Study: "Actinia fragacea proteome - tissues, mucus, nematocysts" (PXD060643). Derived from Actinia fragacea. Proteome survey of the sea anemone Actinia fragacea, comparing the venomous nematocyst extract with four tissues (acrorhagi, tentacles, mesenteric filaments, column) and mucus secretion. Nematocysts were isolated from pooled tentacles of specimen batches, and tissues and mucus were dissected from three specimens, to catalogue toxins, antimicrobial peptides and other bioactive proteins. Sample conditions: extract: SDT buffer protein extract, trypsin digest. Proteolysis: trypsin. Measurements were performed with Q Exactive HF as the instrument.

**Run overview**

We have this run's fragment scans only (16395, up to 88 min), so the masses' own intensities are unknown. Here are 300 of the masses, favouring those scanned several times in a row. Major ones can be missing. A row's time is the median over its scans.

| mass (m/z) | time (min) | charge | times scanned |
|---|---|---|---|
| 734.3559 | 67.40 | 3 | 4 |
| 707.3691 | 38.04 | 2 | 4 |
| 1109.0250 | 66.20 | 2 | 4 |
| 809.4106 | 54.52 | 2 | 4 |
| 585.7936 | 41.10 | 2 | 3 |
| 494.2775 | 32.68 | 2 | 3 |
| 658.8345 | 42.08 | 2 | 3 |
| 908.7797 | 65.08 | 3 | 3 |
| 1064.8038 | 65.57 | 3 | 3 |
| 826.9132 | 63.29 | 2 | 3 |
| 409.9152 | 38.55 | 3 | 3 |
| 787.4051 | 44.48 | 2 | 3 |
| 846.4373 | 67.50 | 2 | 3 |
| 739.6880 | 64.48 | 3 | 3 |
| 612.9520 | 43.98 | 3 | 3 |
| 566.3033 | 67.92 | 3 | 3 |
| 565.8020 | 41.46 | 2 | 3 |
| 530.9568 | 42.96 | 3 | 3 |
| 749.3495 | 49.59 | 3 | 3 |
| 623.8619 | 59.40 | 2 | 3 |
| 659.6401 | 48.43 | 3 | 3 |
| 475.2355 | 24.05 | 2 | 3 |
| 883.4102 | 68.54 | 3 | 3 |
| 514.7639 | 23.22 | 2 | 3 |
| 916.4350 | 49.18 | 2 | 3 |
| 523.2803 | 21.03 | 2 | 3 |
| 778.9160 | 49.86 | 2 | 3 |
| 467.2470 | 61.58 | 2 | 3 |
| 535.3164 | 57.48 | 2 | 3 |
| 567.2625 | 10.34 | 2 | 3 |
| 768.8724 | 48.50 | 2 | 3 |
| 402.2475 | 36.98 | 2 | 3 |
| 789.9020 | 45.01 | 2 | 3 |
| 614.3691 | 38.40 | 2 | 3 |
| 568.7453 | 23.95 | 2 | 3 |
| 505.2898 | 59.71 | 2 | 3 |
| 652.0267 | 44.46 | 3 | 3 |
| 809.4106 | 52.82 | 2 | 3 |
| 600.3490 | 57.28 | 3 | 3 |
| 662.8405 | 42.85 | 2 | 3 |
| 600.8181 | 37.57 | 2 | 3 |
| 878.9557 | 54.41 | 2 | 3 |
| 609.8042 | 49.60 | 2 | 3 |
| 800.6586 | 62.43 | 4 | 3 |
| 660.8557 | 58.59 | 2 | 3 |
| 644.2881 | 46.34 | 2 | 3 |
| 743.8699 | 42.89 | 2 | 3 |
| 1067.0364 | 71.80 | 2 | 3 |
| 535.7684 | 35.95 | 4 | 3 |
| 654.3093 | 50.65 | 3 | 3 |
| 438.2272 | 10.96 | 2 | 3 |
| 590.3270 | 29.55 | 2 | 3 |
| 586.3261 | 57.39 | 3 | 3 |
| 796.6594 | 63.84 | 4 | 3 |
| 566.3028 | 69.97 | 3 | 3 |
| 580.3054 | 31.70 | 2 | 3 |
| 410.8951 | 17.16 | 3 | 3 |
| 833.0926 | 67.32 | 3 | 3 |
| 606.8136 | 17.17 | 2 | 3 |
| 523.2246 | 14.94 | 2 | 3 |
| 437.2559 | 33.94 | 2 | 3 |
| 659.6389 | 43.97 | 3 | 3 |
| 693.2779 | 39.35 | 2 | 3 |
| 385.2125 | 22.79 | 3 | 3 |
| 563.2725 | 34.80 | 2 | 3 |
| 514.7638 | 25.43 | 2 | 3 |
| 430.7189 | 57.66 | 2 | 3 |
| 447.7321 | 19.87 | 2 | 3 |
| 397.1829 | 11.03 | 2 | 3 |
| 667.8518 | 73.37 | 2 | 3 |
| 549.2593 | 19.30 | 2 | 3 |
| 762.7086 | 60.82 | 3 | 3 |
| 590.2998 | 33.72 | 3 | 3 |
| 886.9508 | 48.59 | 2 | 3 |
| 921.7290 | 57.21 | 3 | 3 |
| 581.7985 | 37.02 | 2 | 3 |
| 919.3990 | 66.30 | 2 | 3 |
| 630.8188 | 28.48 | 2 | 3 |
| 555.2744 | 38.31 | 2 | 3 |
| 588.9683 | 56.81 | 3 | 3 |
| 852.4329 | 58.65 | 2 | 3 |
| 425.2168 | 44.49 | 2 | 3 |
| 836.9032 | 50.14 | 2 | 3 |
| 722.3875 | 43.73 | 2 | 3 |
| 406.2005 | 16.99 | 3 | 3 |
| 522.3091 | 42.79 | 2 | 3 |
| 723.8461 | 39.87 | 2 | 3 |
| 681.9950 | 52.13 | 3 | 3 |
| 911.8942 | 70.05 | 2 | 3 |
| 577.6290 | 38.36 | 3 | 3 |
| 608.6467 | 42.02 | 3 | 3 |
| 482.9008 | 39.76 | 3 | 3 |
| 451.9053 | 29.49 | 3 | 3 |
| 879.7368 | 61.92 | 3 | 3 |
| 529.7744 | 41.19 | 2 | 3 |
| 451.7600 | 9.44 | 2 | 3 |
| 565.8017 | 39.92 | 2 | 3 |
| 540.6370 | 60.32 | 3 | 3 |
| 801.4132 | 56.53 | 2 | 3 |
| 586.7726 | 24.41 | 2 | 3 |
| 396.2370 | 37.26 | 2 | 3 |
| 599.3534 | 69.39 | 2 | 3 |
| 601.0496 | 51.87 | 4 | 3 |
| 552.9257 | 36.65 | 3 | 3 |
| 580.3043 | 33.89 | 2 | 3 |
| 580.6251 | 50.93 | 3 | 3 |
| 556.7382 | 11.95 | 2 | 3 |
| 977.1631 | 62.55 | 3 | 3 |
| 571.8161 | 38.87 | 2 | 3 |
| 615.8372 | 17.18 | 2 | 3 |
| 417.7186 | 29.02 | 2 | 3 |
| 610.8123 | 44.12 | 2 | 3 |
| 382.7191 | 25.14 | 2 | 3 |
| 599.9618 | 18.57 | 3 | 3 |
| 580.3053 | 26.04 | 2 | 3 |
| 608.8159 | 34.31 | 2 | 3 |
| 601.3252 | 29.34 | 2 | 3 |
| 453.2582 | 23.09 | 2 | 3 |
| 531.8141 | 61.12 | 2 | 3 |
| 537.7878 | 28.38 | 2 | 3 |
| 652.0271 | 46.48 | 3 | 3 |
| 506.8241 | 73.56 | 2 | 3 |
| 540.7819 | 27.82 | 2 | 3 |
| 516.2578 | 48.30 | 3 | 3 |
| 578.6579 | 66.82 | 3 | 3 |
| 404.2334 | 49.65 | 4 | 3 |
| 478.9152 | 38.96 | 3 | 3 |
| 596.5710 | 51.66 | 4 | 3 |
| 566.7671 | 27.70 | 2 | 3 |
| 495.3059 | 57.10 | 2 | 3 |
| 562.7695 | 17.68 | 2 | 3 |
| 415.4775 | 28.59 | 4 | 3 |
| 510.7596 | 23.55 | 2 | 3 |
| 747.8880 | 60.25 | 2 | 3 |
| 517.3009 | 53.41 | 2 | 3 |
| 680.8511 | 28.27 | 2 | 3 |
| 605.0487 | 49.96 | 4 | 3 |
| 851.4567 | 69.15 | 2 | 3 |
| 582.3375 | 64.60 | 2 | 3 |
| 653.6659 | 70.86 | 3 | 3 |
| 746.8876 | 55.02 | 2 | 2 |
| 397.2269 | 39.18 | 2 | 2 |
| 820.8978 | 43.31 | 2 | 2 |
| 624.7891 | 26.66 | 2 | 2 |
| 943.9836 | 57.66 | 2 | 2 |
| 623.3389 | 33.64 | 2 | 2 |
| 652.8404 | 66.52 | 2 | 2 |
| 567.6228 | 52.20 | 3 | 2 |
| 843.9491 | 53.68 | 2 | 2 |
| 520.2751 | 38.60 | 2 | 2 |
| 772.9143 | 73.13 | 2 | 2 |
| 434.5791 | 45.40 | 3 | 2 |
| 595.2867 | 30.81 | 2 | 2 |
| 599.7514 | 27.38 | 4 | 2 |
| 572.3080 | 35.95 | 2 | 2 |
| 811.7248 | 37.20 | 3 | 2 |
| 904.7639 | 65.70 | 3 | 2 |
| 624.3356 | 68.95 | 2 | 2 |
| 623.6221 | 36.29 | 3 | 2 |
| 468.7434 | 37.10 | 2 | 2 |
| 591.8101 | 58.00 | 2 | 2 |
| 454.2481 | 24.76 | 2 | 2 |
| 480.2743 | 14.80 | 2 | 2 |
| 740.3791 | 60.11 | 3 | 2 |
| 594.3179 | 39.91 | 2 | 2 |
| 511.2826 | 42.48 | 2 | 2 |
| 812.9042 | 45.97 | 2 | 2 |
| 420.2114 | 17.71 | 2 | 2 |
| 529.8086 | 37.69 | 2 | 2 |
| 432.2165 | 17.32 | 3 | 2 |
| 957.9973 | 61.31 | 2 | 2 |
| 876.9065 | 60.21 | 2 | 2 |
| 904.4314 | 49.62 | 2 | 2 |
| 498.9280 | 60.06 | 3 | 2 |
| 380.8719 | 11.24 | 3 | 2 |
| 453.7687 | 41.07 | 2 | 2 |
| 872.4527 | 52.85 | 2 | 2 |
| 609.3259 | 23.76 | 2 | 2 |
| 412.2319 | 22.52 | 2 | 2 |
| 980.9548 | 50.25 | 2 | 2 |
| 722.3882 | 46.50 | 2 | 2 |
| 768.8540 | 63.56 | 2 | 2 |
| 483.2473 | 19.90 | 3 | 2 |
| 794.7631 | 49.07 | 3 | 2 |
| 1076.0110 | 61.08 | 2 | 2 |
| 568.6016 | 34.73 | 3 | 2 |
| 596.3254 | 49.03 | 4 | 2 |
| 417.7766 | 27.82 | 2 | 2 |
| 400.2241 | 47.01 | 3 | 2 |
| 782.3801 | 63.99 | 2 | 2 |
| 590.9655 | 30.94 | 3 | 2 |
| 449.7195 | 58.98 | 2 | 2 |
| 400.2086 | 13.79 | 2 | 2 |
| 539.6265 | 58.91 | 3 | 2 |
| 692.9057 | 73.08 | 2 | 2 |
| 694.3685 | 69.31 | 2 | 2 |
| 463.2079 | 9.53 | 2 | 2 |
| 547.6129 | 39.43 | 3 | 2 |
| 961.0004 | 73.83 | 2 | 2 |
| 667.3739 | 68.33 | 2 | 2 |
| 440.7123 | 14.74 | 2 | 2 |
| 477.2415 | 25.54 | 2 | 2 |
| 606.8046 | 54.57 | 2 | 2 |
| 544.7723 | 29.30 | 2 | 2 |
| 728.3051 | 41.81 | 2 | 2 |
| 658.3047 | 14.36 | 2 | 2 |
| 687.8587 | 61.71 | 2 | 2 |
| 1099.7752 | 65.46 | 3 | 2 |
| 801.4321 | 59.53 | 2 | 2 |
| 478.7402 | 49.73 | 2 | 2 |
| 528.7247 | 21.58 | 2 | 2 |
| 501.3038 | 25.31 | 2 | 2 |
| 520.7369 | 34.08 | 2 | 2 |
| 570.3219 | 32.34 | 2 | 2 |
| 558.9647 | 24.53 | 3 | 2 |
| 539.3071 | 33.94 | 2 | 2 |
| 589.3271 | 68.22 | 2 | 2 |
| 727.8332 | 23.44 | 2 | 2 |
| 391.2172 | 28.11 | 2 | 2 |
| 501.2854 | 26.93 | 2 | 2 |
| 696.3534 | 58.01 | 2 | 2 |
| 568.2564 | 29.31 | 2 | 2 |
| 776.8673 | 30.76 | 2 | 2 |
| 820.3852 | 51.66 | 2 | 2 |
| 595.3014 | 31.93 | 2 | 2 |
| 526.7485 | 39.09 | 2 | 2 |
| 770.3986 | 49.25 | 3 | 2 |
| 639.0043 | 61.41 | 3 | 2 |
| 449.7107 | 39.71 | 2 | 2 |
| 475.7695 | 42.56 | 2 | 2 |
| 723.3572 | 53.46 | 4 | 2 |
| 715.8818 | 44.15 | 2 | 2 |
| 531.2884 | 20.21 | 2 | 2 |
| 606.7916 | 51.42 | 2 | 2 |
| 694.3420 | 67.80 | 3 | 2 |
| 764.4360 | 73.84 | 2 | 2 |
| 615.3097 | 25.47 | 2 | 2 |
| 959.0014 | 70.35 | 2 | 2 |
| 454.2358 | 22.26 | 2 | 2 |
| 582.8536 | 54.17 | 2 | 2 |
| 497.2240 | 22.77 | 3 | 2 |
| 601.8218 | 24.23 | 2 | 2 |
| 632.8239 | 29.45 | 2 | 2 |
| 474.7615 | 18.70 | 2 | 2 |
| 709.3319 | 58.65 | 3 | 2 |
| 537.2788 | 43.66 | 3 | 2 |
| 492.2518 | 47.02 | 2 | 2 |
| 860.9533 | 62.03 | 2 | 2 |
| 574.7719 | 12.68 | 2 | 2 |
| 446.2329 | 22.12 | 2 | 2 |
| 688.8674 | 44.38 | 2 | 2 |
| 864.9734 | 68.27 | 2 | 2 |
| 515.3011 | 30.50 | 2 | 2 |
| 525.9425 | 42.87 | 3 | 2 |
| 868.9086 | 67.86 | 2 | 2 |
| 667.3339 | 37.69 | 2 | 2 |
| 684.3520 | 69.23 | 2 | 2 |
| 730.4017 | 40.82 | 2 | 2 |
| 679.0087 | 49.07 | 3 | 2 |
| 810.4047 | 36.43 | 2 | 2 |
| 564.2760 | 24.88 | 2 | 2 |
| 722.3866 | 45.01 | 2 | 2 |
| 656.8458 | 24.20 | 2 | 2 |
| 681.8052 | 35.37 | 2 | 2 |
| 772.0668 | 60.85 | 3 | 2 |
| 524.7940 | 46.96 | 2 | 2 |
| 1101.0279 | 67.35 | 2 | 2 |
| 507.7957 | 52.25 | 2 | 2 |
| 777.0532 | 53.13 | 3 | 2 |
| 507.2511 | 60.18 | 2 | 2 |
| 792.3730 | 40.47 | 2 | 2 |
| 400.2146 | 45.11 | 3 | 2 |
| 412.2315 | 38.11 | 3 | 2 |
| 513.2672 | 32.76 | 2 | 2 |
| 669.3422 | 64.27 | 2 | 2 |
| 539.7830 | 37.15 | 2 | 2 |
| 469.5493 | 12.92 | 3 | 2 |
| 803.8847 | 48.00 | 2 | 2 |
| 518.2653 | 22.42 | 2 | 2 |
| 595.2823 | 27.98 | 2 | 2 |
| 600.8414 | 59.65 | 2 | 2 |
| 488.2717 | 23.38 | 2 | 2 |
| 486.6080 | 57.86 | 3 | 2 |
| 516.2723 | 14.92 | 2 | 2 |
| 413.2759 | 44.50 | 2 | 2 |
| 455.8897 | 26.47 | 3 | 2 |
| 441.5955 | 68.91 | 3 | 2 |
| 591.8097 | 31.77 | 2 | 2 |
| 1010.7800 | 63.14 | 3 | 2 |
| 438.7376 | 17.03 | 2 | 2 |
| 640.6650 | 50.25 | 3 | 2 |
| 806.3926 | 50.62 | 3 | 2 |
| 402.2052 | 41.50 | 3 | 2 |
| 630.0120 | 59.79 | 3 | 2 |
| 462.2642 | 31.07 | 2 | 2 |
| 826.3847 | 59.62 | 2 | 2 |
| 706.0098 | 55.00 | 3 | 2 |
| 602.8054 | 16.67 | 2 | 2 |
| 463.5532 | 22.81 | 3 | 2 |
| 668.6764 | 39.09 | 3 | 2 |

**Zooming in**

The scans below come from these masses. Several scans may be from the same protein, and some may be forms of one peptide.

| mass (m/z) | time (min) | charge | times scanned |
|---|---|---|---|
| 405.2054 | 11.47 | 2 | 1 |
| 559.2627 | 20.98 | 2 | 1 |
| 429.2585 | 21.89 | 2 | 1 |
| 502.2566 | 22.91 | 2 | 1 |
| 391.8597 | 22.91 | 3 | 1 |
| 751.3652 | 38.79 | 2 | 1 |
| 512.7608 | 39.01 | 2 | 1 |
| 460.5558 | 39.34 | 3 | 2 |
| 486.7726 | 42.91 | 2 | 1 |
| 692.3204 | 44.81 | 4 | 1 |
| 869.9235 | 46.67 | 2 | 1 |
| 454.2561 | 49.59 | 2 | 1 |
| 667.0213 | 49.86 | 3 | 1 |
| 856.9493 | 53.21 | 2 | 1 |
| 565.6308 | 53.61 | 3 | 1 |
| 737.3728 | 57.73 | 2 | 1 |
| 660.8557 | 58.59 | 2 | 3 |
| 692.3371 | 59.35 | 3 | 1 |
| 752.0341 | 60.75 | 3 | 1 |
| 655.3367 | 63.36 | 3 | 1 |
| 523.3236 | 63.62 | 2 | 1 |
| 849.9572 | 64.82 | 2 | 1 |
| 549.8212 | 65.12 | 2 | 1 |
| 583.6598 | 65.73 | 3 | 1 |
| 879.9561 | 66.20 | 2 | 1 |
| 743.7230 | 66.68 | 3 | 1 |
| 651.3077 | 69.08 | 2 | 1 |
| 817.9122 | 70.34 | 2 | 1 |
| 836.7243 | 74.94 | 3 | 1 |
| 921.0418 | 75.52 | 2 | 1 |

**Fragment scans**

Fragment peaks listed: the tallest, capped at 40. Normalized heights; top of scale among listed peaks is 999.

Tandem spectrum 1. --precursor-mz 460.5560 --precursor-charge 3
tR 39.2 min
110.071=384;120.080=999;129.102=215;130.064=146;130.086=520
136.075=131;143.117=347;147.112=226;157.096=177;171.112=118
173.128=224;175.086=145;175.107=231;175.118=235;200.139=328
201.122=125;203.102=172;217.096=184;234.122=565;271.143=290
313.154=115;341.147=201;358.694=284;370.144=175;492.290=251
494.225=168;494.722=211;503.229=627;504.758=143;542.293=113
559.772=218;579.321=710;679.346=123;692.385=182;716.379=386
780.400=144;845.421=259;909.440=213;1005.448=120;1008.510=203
Match: NFLC(cam)EHSGFIR
Confidence: 0.99
Peaks accounted for:
| m/z | ion |
|---|---|
| 110.071 | imm H |
| 120.080 | imm F |
| 175.118 | y(1) |
| 234.122 | a(2) |
| 358.694 | y(6)^2+ |
| 492.290 | y(4) |
| 494.225 | y(8)-18^2+ |
| 503.229 | y(8)^2+ |
| 559.772 | y(9)^2+ |
| 579.321 | y(5) |
| 716.379 | y(6) |
| 845.421 | y(7) |
| 1005.448 | y(8) |

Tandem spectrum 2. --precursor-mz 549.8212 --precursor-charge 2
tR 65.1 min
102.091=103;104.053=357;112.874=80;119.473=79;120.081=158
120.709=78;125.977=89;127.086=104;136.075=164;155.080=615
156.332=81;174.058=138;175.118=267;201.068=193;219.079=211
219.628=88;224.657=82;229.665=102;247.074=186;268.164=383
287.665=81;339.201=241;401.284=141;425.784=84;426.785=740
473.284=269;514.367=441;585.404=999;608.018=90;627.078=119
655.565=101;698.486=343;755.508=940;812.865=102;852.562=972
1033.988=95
Match: MDPGLAILLR
Confidence: 0.99
Peaks accounted for:
| m/z | ion |
|---|---|
| 104.053 | imm M |
| 127.086 | int(PG-28) |
| 155.080 | int(PG) |
| 175.118 | y(1) |
| 219.079 | a(2) |
| 247.074 | b(2) |
| 268.164 | int(PGL) |
| 339.201 | int(PGLA) |
| 401.284 | y(3) |
| 426.785 | y(8)^2+ |
| 514.367 | y(4) |
| 585.404 | y(5) |
| 698.486 | y(6) |
| 755.508 | y(7) |
| 852.562 | y(8) |

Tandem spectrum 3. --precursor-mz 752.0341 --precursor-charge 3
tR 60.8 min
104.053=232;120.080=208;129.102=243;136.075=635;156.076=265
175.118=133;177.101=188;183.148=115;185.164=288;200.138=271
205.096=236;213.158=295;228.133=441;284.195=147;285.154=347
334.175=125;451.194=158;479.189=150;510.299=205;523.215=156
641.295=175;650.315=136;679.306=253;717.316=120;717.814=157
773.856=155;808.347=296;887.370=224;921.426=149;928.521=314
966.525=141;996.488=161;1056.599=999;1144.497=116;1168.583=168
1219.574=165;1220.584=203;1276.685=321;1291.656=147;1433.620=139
Match: QFGYLVLTTSSGIMDHEEAR
Confidence: 0.90
Peaks accounted for:
| m/z | ion |
|---|---|
| 104.053 | imm M |
| 120.080 | imm F |
| 136.075 | imm Y |
| 175.118 | y(1) |
| 334.175 | int(GYL) |
| 479.189 | b(4)-17 |
| 641.295 | y(5) |
| 717.316 | y(13)^2+ |
| 717.814 | y(13)^2+ M+1 |
| 773.856 | y(14)^2+ |
| 1144.497 | y(10) |
| 1433.620 | y(13) |

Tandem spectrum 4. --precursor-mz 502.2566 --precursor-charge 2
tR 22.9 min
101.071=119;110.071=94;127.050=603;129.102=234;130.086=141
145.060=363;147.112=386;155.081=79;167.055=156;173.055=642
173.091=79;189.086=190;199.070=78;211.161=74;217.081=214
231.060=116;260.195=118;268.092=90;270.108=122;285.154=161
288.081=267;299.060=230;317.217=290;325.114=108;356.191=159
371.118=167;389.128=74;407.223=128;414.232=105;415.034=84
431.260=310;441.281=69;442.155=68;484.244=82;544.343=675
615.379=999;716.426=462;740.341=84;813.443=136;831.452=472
Match: GDDTALNGIK
Confidence: 0.99
Peaks accounted for:
| m/z | ion |
|---|---|
| 129.102 | y(1)-18 |
| 130.086 | y(1)-17 |
| 145.060 | a(2) |
| 147.112 | y(1) |
| 155.081 | int(TA-18) |
| 173.055 | b(2) |
| 173.091 | int(TA) |
| 189.086 | int(DT-28) |
| 199.070 | int(DT-18) |
| 217.081 | int(DT) |
| 231.060 | int(DD) |
| 260.195 | y(2) |
| 285.154 | int(LNG) |
| 288.081 | b(3) |
| 317.217 | y(3) |
| 356.191 | int(ALNG) |
| 371.118 | b(4)-18 |
| 389.128 | b(4) |
| 407.223 | y(8)-18^2+ |
| 414.232 | y(4)-17 |
| 431.260 | y(4) |
| 442.155 | b(5)-18 |
| 544.343 | y(5) |
| 615.379 | y(6) |
| 716.426 | y(7) |
| 813.443 | y(8)-18 |
| 831.452 | y(8) |

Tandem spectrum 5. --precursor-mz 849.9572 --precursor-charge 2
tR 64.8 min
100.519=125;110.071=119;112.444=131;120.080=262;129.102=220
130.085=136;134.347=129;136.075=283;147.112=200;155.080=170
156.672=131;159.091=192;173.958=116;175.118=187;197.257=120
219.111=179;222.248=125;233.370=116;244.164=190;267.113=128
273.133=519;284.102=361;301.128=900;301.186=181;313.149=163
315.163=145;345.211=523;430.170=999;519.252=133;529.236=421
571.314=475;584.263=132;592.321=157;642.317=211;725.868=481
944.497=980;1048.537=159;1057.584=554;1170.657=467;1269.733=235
Match: NWEVLIGSDQIVTPK
Confidence: 0.99
Peaks accounted for:
| m/z | ion |
|---|---|
| 129.102 | y(1)-18 |
| 130.085 | y(1)-17 |
| 147.112 | y(1) |
| 159.091 | imm W |
| 244.164 | y(2) |
| 273.133 | a(2) |
| 284.102 | b(2)-17 |
| 301.128 | b(2) |
| 345.211 | y(3) |
| 430.170 | b(3) |
| 529.236 | b(4) |
| 642.317 | b(5) |
| 944.497 | y(9) |
| 1057.584 | y(10) |
| 1170.657 | y(11) |
| 1269.733 | y(12) |

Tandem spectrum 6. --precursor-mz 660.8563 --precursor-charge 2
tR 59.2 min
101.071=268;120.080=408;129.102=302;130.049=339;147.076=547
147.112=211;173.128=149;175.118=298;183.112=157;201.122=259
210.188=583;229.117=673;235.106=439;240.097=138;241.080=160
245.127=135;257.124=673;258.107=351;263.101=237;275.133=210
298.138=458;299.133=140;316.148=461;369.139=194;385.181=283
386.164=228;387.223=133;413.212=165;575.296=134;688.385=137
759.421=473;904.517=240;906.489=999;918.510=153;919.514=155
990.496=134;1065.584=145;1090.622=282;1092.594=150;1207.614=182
Match: IDSVFALEEVAK
Confidence: 0.99
Peaks accounted for:
| m/z | ion |
|---|---|
| 120.080 | imm F |
| 129.102 | y(1)-18 |
| 147.112 | y(1) |
| 201.122 | a(2) |
| 229.117 | b(2) |
| 298.138 | b(3)-18 |
| 316.148 | b(3) |
| 575.296 | y(5) |
| 688.385 | y(6) |
| 759.421 | y(7) |
| 906.489 | y(8) |
| 1092.594 | y(10) |
| 1207.614 | y(11) |

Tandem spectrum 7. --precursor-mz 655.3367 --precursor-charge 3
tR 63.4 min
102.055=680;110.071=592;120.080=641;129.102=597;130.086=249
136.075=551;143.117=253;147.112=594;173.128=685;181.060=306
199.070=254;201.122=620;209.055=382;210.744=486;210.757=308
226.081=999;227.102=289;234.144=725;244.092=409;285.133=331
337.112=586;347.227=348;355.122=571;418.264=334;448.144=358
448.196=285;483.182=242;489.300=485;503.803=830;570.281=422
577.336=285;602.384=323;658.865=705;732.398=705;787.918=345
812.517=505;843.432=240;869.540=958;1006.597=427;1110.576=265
Match: ENEQFYFHGPILAALSK
Confidence: 0.99
Peaks accounted for:
| m/z | ion |
|---|---|
| 102.055 | a(1) |
| 110.071 | imm H |
| 120.080 | imm F |
| 129.102 | y(1)-18 |
| 130.086 | y(1)-17 |
| 136.075 | imm Y |
| 147.112 | y(1) |
| 201.122 | y(4)-17^2+ |
| 226.081 | b(2)-18 |
| 234.144 | y(2) |
| 244.092 | b(2) |
| 285.133 | int(FH) |
| 347.227 | y(3) |
| 355.122 | b(3)-18 |
| 418.264 | y(4) |
| 448.196 | int(YFH) |
| 483.182 | b(4)-18 |
| 489.300 | y(5) |
| 503.803 | y(10)^2+ |
| 577.336 | y(11)^2+ |
| 602.384 | y(6) |
| 658.865 | y(12)^2+ |
| 732.398 | y(13)^2+ |
| 787.918 | y(14)-17^2+ |
| 812.517 | y(8) |
| 869.540 | y(9) |
| 1006.597 | y(10) |

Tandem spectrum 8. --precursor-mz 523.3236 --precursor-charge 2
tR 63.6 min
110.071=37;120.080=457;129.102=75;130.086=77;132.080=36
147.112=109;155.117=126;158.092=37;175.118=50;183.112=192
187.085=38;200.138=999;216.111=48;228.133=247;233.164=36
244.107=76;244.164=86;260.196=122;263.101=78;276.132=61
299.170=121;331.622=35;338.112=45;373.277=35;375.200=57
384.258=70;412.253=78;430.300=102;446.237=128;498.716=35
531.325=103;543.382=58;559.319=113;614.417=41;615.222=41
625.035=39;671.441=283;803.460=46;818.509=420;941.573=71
Match: NLFGAIGIIK
Confidence: 0.99
Peaks accounted for:
| m/z | ion |
|---|---|
| 120.080 | imm F |
| 129.102 | y(1)-18 |
| 130.086 | y(1)-17 |
| 147.112 | y(1) |
| 200.138 | a(2) |
| 228.133 | b(2) |
| 260.196 | y(2) |
| 276.132 | int(FGA) |
| 299.170 | int(GAIG) |
| 373.277 | y(3) |
| 375.200 | b(3) |
| 430.300 | y(4) |
| 543.382 | y(5) |
| 614.417 | y(6) |
| 671.441 | y(7) |
| 818.509 | y(8) |

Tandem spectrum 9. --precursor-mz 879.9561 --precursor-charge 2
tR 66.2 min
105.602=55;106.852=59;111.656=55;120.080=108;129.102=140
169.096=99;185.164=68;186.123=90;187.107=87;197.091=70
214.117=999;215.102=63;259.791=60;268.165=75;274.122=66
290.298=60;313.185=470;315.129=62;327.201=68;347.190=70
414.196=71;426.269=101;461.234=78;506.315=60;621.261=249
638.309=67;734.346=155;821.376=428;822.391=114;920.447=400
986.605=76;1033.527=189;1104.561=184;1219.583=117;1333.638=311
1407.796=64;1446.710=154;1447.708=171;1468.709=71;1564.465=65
Match: VNVLNDALVSIC(cam)NAEK
Confidence: 0.99
Peaks accounted for:
| m/z | ion |
|---|---|
| 129.102 | y(1)-18 |
| 169.096 | int(VS-18) |
| 186.123 | a(2) |
| 187.107 | int(VS) |
| 197.091 | b(2)-17 |
| 214.117 | b(2) |
| 274.122 | int(IC(cam)) |
| 313.185 | b(3) |
| 315.129 | int(NAE) |
| 327.201 | int(NVL) |
| 347.190 | y(3) |
| 414.196 | int(LNDA) |
| 426.269 | b(4) |
| 461.234 | y(4) |
| 621.261 | y(5) |
| 638.309 | b(6)-17 |
| 734.346 | y(6) |
| 821.376 | y(7) |
| 920.447 | y(8) |
| 1033.527 | y(9) |
| 1104.561 | y(10) |
| 1219.583 | y(11) |
| 1333.638 | y(12) |
| 1446.710 | y(13) |
| 1447.708 | y(13) M+1 |

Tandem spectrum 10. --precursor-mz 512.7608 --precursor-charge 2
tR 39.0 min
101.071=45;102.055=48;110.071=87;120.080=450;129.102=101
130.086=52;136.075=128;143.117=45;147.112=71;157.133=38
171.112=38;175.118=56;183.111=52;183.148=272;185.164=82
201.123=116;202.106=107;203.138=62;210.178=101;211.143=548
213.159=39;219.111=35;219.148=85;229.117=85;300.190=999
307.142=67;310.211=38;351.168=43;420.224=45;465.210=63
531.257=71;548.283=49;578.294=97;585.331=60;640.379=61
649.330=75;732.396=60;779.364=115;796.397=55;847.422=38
Match: LDFALNM(ox)GK
Confidence: 0.99
Peaks accounted for:
| m/z | ion |
|---|---|
| 120.080 | imm F |
| 129.102 | y(1)-18 |
| 130.086 | y(1)-17 |
| 147.112 | y(1) |
| 201.123 | a(2) |
| 229.117 | b(2) |
| 351.168 | y(3) |
| 465.210 | y(4) |
| 578.294 | y(5) |
| 585.331 | y(6)-64 |
| 649.330 | y(6) |
| 732.396 | y(7)-64 |
| 779.364 | y(7)-17 |
| 796.397 | y(7) |
| 847.422 | y(8)-64 |

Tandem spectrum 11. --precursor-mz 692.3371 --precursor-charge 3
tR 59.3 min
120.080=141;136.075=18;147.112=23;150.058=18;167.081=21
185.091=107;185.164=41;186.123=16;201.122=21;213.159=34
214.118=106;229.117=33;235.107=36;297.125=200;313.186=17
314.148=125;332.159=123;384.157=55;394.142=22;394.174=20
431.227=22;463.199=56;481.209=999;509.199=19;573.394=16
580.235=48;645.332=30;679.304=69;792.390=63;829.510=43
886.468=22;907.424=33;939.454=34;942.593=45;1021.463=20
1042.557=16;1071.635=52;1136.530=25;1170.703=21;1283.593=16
Match: YRDPLFDTQFIVADC(cam)SK
Confidence: 0.99
Peaks accounted for:
| m/z | ion |
|---|---|
| 120.080 | imm F |
| 136.075 | imm Y |
| 147.112 | y(1) |
| 394.174 | y(3) |
| 509.199 | y(4) |
| 580.235 | y(5) |
| 645.332 | b(5) |
| 679.304 | y(6) |
| 907.424 | b(7) |
| 939.454 | y(8) |
| 1136.530 | b(9) |
| 1283.593 | b(10) |
Apparently also in the isolation window: VNVEIQQLSLLK (2+, m/z 692.41): b(2) 214.118, b(3) 313.186, y(5) 573.394, y(7) 829.510, y(8) 942.593, y(9) 1071.635, y(10) 1170.703

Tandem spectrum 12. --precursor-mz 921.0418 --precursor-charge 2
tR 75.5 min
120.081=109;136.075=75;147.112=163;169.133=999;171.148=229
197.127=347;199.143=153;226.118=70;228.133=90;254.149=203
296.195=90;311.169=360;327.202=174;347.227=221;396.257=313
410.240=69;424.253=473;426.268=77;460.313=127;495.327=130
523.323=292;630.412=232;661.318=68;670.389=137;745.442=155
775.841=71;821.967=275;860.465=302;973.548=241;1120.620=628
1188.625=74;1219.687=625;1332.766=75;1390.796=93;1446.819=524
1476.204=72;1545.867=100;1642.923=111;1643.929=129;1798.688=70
Match: VVPVGGIVFIDDGLISLK
Confidence: 0.99
Peaks accounted for:
| m/z | ion |
|---|---|
| 120.081 | imm F |
| 147.112 | y(1) |
| 169.133 | int(VP-28) |
| 171.148 | a(2) |
| 197.127 | int(VP) |
| 199.143 | b(2) |
| 228.133 | int(GGI) |
| 254.149 | int(PVG) |
| 296.195 | b(3) |
| 311.169 | int(PVGG) |
| 327.202 | int(VGGI) |
| 347.227 | y(3) |
| 424.253 | int(PVGGI) |
| 460.313 | y(4) |
| 523.323 | int(PVGGIV) |
| 630.412 | y(6) |
| 745.442 | y(7) |
| 821.967 | y(16)^2+ |
| 860.465 | y(8) |
| 973.548 | y(9) |
| 1120.620 | y(10) |
| 1219.687 | y(11) |
| 1332.766 | y(12) |
| 1446.819 | y(14) |
| 1545.867 | y(15) |
| 1642.923 | y(16) |
| 1643.929 | y(16) M+1 |

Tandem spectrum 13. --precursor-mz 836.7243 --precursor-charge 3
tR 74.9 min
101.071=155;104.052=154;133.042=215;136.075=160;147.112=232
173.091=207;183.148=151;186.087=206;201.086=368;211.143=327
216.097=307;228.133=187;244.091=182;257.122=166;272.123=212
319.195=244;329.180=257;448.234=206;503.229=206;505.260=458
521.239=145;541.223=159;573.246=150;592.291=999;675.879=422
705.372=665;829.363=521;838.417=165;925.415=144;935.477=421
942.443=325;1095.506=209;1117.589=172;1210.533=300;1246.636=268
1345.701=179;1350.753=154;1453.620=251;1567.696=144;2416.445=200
Match: AEASDVANAILDGADC(cam)VMLSGETAK
Confidence: 0.99
Peaks accounted for:
| m/z | ion |
|---|---|
| 104.052 | imm M |
| 133.042 | imm C(cam) |
| 147.112 | y(1) |
| 173.091 | a(2) |
| 186.087 | int(AN) |
| 201.086 | b(2) |
| 244.091 | int(DGA) |
| 257.122 | int(ANA) |
| 272.123 | b(3) |
| 319.195 | y(3) |
| 448.234 | y(4) |
| 505.260 | y(5) |
| 573.246 | b(6) |
| 592.291 | y(6) |
| 705.372 | y(7) |
| 829.363 | b(9) |
| 925.415 | b(10)-17 |
| 935.477 | y(9) |
| 942.443 | b(10) |
| 1095.506 | y(10) |
| 1210.533 | y(11) |
| 1453.620 | y(14) |

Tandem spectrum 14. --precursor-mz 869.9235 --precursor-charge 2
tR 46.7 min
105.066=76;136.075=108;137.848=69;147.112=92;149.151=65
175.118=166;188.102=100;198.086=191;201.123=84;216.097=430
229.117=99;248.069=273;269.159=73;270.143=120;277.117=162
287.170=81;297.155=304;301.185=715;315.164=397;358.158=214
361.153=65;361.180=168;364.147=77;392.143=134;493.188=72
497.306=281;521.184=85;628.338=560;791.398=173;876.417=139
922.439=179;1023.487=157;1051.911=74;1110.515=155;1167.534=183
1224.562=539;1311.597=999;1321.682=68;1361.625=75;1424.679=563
Match: unassigned

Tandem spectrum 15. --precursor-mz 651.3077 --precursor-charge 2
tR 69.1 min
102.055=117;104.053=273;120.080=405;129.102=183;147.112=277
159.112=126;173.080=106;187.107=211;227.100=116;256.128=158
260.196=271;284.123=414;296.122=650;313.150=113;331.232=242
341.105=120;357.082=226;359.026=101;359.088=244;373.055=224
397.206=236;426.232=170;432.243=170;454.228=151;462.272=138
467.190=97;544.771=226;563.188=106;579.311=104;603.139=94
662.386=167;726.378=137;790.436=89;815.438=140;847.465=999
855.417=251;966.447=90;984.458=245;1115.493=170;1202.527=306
Match: VSMEEFFGDLK
Confidence: 0.99
Peaks accounted for:
| m/z | ion |
|---|---|
| 102.055 | imm E |
| 104.053 | imm M |
| 120.080 | imm F |
| 129.102 | y(1)-18 |
| 147.112 | y(1) |
| 159.112 | a(2) |
| 187.107 | b(2) |
| 260.196 | y(2) |
| 432.243 | y(4) |
| 467.190 | int(FFGD) |
| 579.311 | y(5) |
| 726.378 | y(6) |
| 855.417 | y(7) |
| 966.447 | y(8)-18 |
| 984.458 | y(8) |
| 1115.493 | y(9) |
| 1202.527 | y(10) |

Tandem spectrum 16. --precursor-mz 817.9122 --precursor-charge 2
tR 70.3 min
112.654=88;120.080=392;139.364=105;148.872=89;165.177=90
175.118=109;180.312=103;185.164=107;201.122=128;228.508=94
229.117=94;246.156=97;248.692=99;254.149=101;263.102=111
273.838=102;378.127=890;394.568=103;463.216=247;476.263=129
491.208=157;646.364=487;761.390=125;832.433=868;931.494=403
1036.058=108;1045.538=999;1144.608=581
Match: FDDIVNVADGIMVAR
Confidence: 0.99
Peaks accounted for:
| m/z | ion |
|---|---|
| 120.080 | imm F |
| 175.118 | y(1) |
| 201.122 | int(DI-28) |
| 229.117 | int(DI) |
| 246.156 | y(2) |
| 263.102 | b(2) |
| 378.127 | b(3) |
| 463.216 | a(4) |
| 476.263 | y(4) |
| 491.208 | b(4) |
| 646.364 | y(6) |
| 761.390 | y(7) |
| 832.433 | y(8) |
| 931.494 | y(9) |
| 1045.538 | y(10) |
| 1144.608 | y(11) |

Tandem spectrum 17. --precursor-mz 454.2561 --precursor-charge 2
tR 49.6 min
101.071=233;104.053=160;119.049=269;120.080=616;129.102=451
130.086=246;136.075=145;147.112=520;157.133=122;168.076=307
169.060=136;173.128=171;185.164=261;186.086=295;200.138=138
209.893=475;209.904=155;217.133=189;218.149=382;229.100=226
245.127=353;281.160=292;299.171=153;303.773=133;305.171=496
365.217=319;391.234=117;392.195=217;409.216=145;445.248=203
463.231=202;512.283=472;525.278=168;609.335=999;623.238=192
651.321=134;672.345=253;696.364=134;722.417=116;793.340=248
Match: QGLPFFAK
Confidence: 0.99
Peaks accounted for:
| m/z | ion |
|---|---|
| 101.071 | a(1) |
| 120.080 | imm F |
| 129.102 | y(1)-18 |
| 130.086 | y(1)-17 |
| 147.112 | y(1) |
| 168.076 | b(2)-18 |
| 169.060 | b(2)-17 |
| 186.086 | b(2) |
| 200.138 | y(2)-18 |
| 217.133 | int(PF-28) |
| 218.149 | y(2) |
| 245.127 | int(PF) |
| 281.160 | b(3)-18 |
| 299.171 | b(3) |
| 305.171 | y(5)^2+ |
| 365.217 | y(3) |
| 392.195 | int(PFF) |
| 445.248 | precursor-18^2+ |
| 463.231 | int(PFFA) |
| 512.283 | y(4) |
| 525.278 | b(5)-18 |
| 609.335 | y(5) |
| 672.345 | b(6)-18 |
| 722.417 | y(6) |

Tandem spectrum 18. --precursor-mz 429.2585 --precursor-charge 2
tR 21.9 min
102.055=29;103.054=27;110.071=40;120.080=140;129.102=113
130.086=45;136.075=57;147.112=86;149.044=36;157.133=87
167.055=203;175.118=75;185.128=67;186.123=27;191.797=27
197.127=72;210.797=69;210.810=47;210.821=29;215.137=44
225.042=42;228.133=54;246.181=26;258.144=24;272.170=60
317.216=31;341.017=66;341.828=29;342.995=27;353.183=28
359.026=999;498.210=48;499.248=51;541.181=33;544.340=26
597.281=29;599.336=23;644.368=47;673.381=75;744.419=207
Match: IAENLAVK
Confidence: 0.99
Peaks accounted for:
| m/z | ion |
|---|---|
| 102.055 | imm E |
| 129.102 | y(1)-18 |
| 130.086 | y(1)-17 |
| 147.112 | y(1) |
| 157.133 | a(2) |
| 185.128 | b(2) |
| 246.181 | y(2) |
| 317.216 | y(3) |
| 544.340 | y(5) |
| 673.381 | y(6) |
| 744.419 | y(7) |

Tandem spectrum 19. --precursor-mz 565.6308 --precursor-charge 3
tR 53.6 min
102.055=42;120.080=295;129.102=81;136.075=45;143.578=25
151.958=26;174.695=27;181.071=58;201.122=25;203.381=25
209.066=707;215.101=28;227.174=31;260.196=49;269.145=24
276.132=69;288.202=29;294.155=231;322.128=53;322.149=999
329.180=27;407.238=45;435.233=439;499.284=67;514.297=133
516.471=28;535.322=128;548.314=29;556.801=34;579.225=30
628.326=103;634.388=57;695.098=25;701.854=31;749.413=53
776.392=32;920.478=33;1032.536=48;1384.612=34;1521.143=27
Match: KAEGLEFGNDVFQIK
Confidence: 0.99
Peaks accounted for:
| m/z | ion |
|---|---|
| 102.055 | imm E |
| 120.080 | imm F |
| 129.102 | y(1)-18 |
| 260.196 | y(2) |
| 329.180 | b(3) |
| 499.284 | b(5) |
| 535.322 | y(4) |
| 628.326 | b(6) |
| 634.388 | y(5) |
| 749.413 | y(6) |
| 920.478 | y(8) |

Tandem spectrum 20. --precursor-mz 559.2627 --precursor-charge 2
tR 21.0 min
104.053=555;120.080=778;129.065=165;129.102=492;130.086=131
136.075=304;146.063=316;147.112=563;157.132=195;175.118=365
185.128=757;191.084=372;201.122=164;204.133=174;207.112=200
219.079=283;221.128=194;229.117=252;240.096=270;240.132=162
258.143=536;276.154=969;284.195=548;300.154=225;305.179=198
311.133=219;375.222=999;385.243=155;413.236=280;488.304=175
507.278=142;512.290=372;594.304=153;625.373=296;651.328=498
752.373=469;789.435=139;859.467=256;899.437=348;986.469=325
Match: MSFTGSTTTGK
Confidence: 0.99
Peaks accounted for:
| m/z | ion |
|---|---|
| 104.053 | imm M |
| 120.080 | imm F |
| 129.102 | y(1)-18 |
| 130.086 | y(1)-17 |
| 147.112 | y(1) |
| 191.084 | a(2) |
| 204.133 | y(2) |
| 219.079 | b(2) |
| 305.179 | y(3) |
| 507.278 | y(5) |
| 594.304 | y(6) |
| 651.328 | y(7) |
| 752.373 | y(8) |
| 899.437 | y(9) |
| 986.469 | y(10) |

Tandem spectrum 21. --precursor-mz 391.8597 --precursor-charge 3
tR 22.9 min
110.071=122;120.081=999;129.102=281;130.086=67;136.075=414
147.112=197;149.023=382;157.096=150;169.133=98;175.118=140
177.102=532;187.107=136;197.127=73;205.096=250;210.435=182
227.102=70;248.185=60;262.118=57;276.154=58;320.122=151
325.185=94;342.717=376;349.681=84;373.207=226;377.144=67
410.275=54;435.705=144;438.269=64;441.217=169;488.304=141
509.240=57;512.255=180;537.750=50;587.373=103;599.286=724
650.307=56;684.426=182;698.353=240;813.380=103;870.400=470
Match: VGFGDVSAHER
Confidence: 0.99
Peaks accounted for:
| m/z | ion |
|---|---|
| 110.071 | imm H |
| 120.081 | imm F |
| 129.102 | a(2) |
| 157.096 | b(2) |
| 175.118 | y(1) |
| 177.102 | int(GF-28) |
| 187.107 | int(VS) |
| 205.096 | int(GF) |
| 262.118 | int(GFG) |
| 320.122 | int(FGD) |
| 349.681 | y(6)^2+ |
| 377.144 | int(GFGD) |
| 435.705 | b(9)^2+ |
| 441.217 | y(3) |
| 509.240 | y(9)^2+ |
| 512.255 | y(4) |
| 537.750 | y(10)^2+ |
| 599.286 | y(5) |
| 698.353 | y(6) |
| 813.380 | y(7) |
| 870.400 | b(9) |

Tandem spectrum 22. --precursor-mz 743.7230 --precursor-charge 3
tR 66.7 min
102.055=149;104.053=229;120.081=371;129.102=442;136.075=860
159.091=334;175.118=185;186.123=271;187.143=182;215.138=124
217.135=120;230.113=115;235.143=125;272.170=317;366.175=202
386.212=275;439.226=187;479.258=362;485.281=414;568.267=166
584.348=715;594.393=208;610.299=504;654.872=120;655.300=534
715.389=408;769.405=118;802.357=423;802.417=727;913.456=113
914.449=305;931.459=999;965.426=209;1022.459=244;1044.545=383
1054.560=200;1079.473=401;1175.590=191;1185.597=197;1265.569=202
Match: VGKPVIC(cam)ATQMLESMVVNPR
Confidence: 0.99
Peaks accounted for:
| m/z | ion |
|---|---|
| 102.055 | imm E |
| 104.053 | imm M |
| 129.102 | a(2) |
| 175.118 | y(1) |
| 186.123 | int(GK) |
| 230.113 | int(TQ) |
| 272.170 | y(2) |
| 386.212 | y(3) |
| 485.281 | y(4) |
| 584.348 | y(5) |
| 594.393 | b(6) |
| 715.389 | y(6) |
| 802.417 | y(7) |
| 913.456 | y(8)-18 |
| 931.459 | y(8) |
| 1044.545 | y(9) |
| 1054.560 | b(10) |
| 1175.590 | y(10) |
| 1185.597 | b(11) |

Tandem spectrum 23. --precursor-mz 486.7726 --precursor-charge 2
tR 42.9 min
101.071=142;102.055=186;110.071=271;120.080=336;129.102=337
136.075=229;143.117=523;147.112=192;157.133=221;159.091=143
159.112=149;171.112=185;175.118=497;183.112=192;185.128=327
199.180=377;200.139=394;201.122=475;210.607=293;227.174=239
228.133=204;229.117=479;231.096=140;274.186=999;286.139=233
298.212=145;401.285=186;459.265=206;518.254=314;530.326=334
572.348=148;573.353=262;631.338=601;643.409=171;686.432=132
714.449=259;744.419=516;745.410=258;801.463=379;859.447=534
Match: IDIIEDVR
Confidence: 0.99
Peaks accounted for:
| m/z | ion |
|---|---|
| 102.055 | imm E |
| 175.118 | y(1) |
| 201.122 | a(2) |
| 229.117 | b(2) |
| 274.186 | y(2) |
| 518.254 | y(4) |
| 631.338 | y(5) |
| 744.419 | y(6) |
| 859.447 | y(7) |

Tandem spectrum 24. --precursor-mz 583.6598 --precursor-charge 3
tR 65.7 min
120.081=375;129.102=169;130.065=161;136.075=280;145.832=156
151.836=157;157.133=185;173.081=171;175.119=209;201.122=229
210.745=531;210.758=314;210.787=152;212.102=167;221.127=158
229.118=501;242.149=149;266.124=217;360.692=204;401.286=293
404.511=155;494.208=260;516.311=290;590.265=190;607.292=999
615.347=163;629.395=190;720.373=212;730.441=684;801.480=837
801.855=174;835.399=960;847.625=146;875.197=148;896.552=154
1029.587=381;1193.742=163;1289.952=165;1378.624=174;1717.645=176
Match: HQGGGGLIDLATIDIIR
Confidence: 0.99
Peaks accounted for:
| m/z | ion |
|---|---|
| 175.119 | y(1) |
| 201.122 | int(ID-28) |
| 229.118 | int(ID) |
| 266.124 | b(2) |
| 360.692 | b(8)^2+ |
| 401.286 | y(3) |
| 494.208 | b(6) |
| 516.311 | y(4) |
| 590.265 | b(7)-17 |
| 607.292 | b(7) |
| 629.395 | y(5) |
| 720.373 | b(8) |
| 730.441 | y(6) |
| 801.480 | y(7) |
| 835.399 | b(9) |
| 896.552 | y(8)-18 |
| 1029.587 | y(9) |

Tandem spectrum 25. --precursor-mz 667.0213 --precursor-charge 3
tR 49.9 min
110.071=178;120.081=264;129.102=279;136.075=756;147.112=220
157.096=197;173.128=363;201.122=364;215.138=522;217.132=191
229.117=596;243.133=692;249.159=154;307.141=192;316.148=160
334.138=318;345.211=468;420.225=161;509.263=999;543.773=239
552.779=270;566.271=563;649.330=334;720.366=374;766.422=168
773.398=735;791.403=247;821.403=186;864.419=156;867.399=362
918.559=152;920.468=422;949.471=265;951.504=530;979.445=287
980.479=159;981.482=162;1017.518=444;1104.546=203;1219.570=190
Match: SILIHMAAGGVGTAATQLC(cam)K
Confidence: 0.99
Peaks accounted for:
| m/z | ion |
|---|---|
| 110.071 | imm H |
| 129.102 | y(1)-18 |
| 147.112 | y(1) |
| 173.128 | a(2) |
| 201.122 | b(2) |
| 307.141 | y(2) |
| 420.225 | y(3) |
| 649.330 | y(5) |
| 720.366 | y(6) |
| 766.422 | b(7) |
| 773.398 | y(7)-18 |
| 791.403 | y(7) |
| 949.471 | y(9) |
| 951.504 | b(10) |

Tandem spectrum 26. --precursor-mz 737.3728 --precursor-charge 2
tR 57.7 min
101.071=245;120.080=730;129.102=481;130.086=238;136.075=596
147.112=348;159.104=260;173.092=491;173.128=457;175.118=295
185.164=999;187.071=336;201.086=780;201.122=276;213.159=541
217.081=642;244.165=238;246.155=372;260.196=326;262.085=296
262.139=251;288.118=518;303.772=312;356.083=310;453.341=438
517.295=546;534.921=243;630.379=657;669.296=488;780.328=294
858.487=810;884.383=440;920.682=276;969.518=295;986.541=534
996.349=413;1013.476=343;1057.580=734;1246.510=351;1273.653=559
Match: AESEAQDLLEQLK
Confidence: 0.99
Peaks accounted for:
| m/z | ion |
|---|---|
| 101.071 | imm Q |
| 129.102 | y(1)-18 |
| 130.086 | y(1)-17 |
| 147.112 | y(1) |
| 173.092 | a(2) |
| 201.086 | b(2) |
| 260.196 | y(2) |
| 288.118 | b(3) |
| 517.295 | y(4) |
| 630.379 | y(5) |
| 858.487 | y(7) |
| 969.518 | y(8)-17 |
| 986.541 | y(8) |
| 1057.580 | y(9) |
| 1273.653 | y(11) |

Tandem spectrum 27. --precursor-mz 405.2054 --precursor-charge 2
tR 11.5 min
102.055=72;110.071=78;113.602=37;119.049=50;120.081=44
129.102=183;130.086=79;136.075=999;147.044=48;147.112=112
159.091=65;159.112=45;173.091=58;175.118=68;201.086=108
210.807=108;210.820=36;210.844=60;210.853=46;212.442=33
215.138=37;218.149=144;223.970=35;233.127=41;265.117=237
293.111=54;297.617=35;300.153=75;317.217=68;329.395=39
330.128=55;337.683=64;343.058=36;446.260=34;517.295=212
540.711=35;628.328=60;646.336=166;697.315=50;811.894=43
Match: YEAEVAK
Confidence: 0.99
Peaks accounted for:
| m/z | ion |
|---|---|
| 102.055 | imm E |
| 129.102 | y(1)-18 |
| 130.086 | y(1)-17 |
| 136.075 | imm Y |
| 147.112 | y(1) |
| 173.091 | int(EA-28) |
| 201.086 | int(EA) |
| 218.149 | y(2) |
| 265.117 | a(2) |
| 293.111 | b(2) |
| 300.153 | int(AEV) |
| 317.217 | y(3) |
| 330.128 | int(EAE) |
| 446.260 | y(4) |
| 517.295 | y(5) |
| 628.328 | y(6)-18 |
| 646.336 | y(6) |

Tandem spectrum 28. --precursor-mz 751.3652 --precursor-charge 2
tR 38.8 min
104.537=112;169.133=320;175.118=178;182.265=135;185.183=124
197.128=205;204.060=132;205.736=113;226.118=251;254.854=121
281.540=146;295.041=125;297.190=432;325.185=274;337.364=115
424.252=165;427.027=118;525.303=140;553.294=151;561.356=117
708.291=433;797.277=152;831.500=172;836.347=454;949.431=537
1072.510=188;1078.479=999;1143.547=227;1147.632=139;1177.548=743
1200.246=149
Match: AGPVVEIQGDEMTR
Confidence: 0.90
Peaks accounted for:
| m/z | ion |
|---|---|
| 169.133 | int(PV-28) |
| 175.118 | y(1) |
| 197.128 | int(PV) |
| 226.118 | b(3) |
| 297.190 | a(4) |
| 325.185 | b(4) |
| 424.252 | b(5) |
| 525.303 | a(6) |
| 553.294 | b(6) |
| 708.291 | y(6) |
| 836.347 | y(7) |
| 949.431 | y(8) |
| 1078.479 | y(9) |
| 1177.548 | y(10) |

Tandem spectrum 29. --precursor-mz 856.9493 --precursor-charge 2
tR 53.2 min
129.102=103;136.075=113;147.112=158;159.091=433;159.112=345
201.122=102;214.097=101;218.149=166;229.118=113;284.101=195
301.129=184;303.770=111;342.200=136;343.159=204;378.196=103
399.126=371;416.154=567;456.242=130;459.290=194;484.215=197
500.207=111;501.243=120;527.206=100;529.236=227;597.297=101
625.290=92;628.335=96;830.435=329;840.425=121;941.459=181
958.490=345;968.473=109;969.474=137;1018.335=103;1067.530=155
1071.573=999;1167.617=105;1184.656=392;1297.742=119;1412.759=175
Match: WNDLILQNQEQLAK
Confidence: 0.99
Peaks accounted for:
| m/z | ion |
|---|---|
| 129.102 | y(1)-18 |
| 147.112 | y(1) |
| 159.091 | imm W |
| 201.122 | y(2)-17 |
| 218.149 | y(2) |
| 229.118 | int(DL) |
| 284.101 | b(2)-17 |
| 301.129 | b(2) |
| 342.200 | int(DLI) |
| 343.159 | int(NDL) |
| 399.126 | b(3)-17 |
| 416.154 | b(3) |
| 456.242 | int(NDLI) |
| 459.290 | y(4) |
| 500.207 | int(QNQE) |
| 501.243 | a(4) |
| 529.236 | b(4) |
| 625.290 | b(5)-17 |
| 830.435 | y(7) |
| 941.459 | y(8)-17 |
| 958.490 | y(8) |
| 1071.573 | y(9) |
| 1184.656 | y(10) |
| 1297.742 | y(11) |
| 1412.759 | y(12) |

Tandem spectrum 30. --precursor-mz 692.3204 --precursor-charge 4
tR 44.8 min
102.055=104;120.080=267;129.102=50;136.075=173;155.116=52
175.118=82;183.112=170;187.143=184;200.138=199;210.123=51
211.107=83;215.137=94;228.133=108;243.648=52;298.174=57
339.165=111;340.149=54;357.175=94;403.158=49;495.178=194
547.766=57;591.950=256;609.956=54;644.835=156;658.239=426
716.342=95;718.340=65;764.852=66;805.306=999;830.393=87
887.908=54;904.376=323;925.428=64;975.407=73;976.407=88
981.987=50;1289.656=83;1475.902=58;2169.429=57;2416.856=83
Match: QVEPALGSHKDDTALNDAVFYC(cam)C(cam)R
Confidence: 0.90
Peaks accounted for:
| m/z | ion |
|---|---|
| 102.055 | imm E |
| 120.080 | imm F |
| 136.075 | imm Y |
| 175.118 | y(1) |
| 200.138 | a(2) |
| 210.123 | b(2)-18 |
| 211.107 | b(2)-17 |
| 228.133 | b(2) |
| 339.165 | b(3)-18 |
| 340.149 | b(3)-17 |
| 357.175 | b(3) |
| 403.158 | y(5)^2+ |
| 495.178 | y(3) |
| 658.239 | y(4) |
| 716.342 | b(14)-18^2+ |
| 805.306 | y(5) |
| 830.393 | b(16)-17^2+ |
| 887.908 | b(17)-17^2+ |
| 904.376 | y(6) |
| 975.407 | y(7) |
| 976.407 | y(7) M+1 |

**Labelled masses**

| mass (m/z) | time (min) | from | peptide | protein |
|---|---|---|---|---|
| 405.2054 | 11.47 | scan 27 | YEAEVAK | Probable S-adenosylmethionine-dependent methyltransferase At5g37990 (A0A6P8JE39) |
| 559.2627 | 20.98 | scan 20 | MSFTGSTTTGK | Succinate-semialdehyde dehydrogenase (A0A6P8IHX6) |
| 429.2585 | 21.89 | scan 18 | IAENLAVK | Isocitrate dehydrogenase [NADP] (A0A6P8J1Y7) |
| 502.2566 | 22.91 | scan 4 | GDDTALNGIK | Vitelline membrane outer layer protein 1 homolog (A0A6P8HLZ2) |
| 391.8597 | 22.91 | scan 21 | VGFGDVSAHER | Endoplasmic reticulum resident protein 44-like (A0A6P8IZQ9) |
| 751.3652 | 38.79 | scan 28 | AGPVVEIQGDEMTR | Isocitrate dehydrogenase [NADP] (A0A6P8J1Y7) |
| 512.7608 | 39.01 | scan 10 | LDFALNM(ox)GK | Pyruvate kinase (A0A6P8I9C5) |
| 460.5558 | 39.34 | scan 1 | NFLC(cam)EHSGFIR | Vitelline membrane outer layer protein 1 homolog (A0A6P8HLZ2) |
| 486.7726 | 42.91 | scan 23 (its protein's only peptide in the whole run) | IDIIEDVR | deoxyhypusine synthase (A0A6P8H8V2) (rests on one peptide) |
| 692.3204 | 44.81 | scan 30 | QVEPALGSHKDDTALNDAVFYC(cam)C(cam)R | Vitelline membrane outer layer protein 1 homolog (A0A6P8HLZ2) |
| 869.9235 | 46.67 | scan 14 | unknown | - |
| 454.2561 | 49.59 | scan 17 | QGLPFFAK | Apoptosis inhibitor 5-like (A0A6P8J5X7) |
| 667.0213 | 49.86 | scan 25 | SILIHMAAGGVGTAATQLC(cam)K | Synaptic vesicle membrane protein VAT-1 homolog (A0A6P8I1L8) |
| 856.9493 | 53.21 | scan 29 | WNDLILQNQEQLAK | Succinate-semialdehyde dehydrogenase (A0A6P8IHX6) |
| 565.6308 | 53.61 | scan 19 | KAEGLEFGNDVFQIK | mRNA (guanine-N(7))-methyltransferase (A0A6P8HIP5) |
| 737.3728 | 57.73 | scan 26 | AESEAQDLLEQLK | Protein diaphanous homolog 2-like isoform X1 (A0A6P8HZV1) |
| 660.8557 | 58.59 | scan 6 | IDSVFALEEVAK | Synaptic vesicle membrane protein VAT-1 homolog (A0A6P8I1L8) |
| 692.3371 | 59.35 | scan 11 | YRDPLFDTQFIVADC(cam)SK | mRNA (guanine-N(7))-methyltransferase (A0A6P8HIP5) |
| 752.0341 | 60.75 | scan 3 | QFGYLVLTTSSGIMDHEEAR | 40S ribosomal protein S15a-like (A0A6P8IRB2) |
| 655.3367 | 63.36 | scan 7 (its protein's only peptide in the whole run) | ENEQFYFHGPILAALSK | Uncharacterized protein LOC116304920 (A0A6P8IU57) (rests on one peptide) |
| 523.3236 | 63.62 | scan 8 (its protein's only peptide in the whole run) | NLFGAIGIIK | RNA-binding protein FUS-like isoform X1 (A0A6P8H599) (rests on one peptide) |
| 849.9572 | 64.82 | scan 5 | NWEVLIGSDQIVTPK | Syntaxin-binding protein 1-like isoform X1 (A0A6P8IPR0) |
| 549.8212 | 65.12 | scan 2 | MDPGLAILLR | Alpha-dioxygenase 2-like (A0A6P8ISX8) |
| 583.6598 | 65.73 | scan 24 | HQGGGGLIDLATIDIIR | Alpha-dioxygenase 2-like (A0A6P8ISX8) |
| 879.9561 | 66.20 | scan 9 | VNVLNDALVSIC(cam)NAEK | 40S ribosomal protein S15a-like (A0A6P8IRB2) |
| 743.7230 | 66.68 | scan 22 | VGKPVIC(cam)ATQMLESMVVNPR | Pyruvate kinase (A0A6P8I9C5) |
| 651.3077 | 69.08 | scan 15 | VSMEEFFGDLK | Protein diaphanous homolog 2-like isoform X1 (A0A6P8HZV1) |
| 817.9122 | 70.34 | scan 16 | FDDIVNVADGIMVAR | Pyruvate kinase (A0A6P8I9C5) |
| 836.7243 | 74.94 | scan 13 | AEASDVANAILDGADC(cam)VMLSGETAK | Pyruvate kinase (A0A6P8I9C5) |
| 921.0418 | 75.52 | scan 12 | VVPVGGIVFIDDGLISLK | Pyruvate kinase (A0A6P8I9C5) |

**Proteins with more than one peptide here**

- Scans 1, 4 and 30: 3 peptides of Vitelline membrane outer layer protein 1 homolog (LOC116292777, A0A6P8HLZ2, Actinia tenebrosa). These scans cover residues 26-35, 94-104 and 137-160 of its 170 residues.
- Scans 2 and 24: 2 peptides of Alpha-dioxygenase 2-like (LOC116304421, A0A6P8ISX8, Actinia tenebrosa). These scans cover residues 1-10 and 551-567 of its 708 residues.
- Scans 3 and 9: 2 peptides of 40S ribosomal protein S15a-like (LOC116303416, A0A6P8IRB2, Actinia tenebrosa). These scans cover residues 4-19 and 98-117 of its 130 residues.
- Scans 6 and 25: 2 peptides of Synaptic vesicle membrane protein VAT-1 homolog (LOC116295166, A0A6P8I1L8, Actinia tenebrosa). These scans cover residues 181-200 and 346-357 of its 422 residues.
- Scans 10, 12, 13, 16 and 22: 5 peptides of Pyruvate kinase (LOC116300021, A0A6P8I9C5, Actinia tenebrosa). These scans cover residues 165-182, 278-292, 318-337, 341-365 and 488-496 of its 553 residues.
- Scans 11 and 19: 2 peptides of mRNA (guanine-N(7))-methyltransferase (LOC116289651, A0A6P8HIP5, Actinia tenebrosa). These scans cover residues 181-197 and 263-277 of its 548 residues.
- Scans 15 and 26: 2 peptides of Protein diaphanous homolog 2-like isoform X1 (LOC116294643, A0A6P8HZV1, Actinia tenebrosa). These scans cover residues 972-982 and 1127-1139 of its 1141 residues.
- Scans 18 and 28: 2 peptides of Isocitrate dehydrogenase [NADP] (LOC116307767, A0A6P8J1Y7, Actinia tenebrosa). These scans cover residues 6-19 and 400-407 of its 412 residues.
- Scans 20 and 29: 2 peptides of Succinate-semialdehyde dehydrogenase (LOC116301406, A0A6P8IHX6, Actinia tenebrosa). These scans cover residues 87-100 and 240-250 of its 497 residues.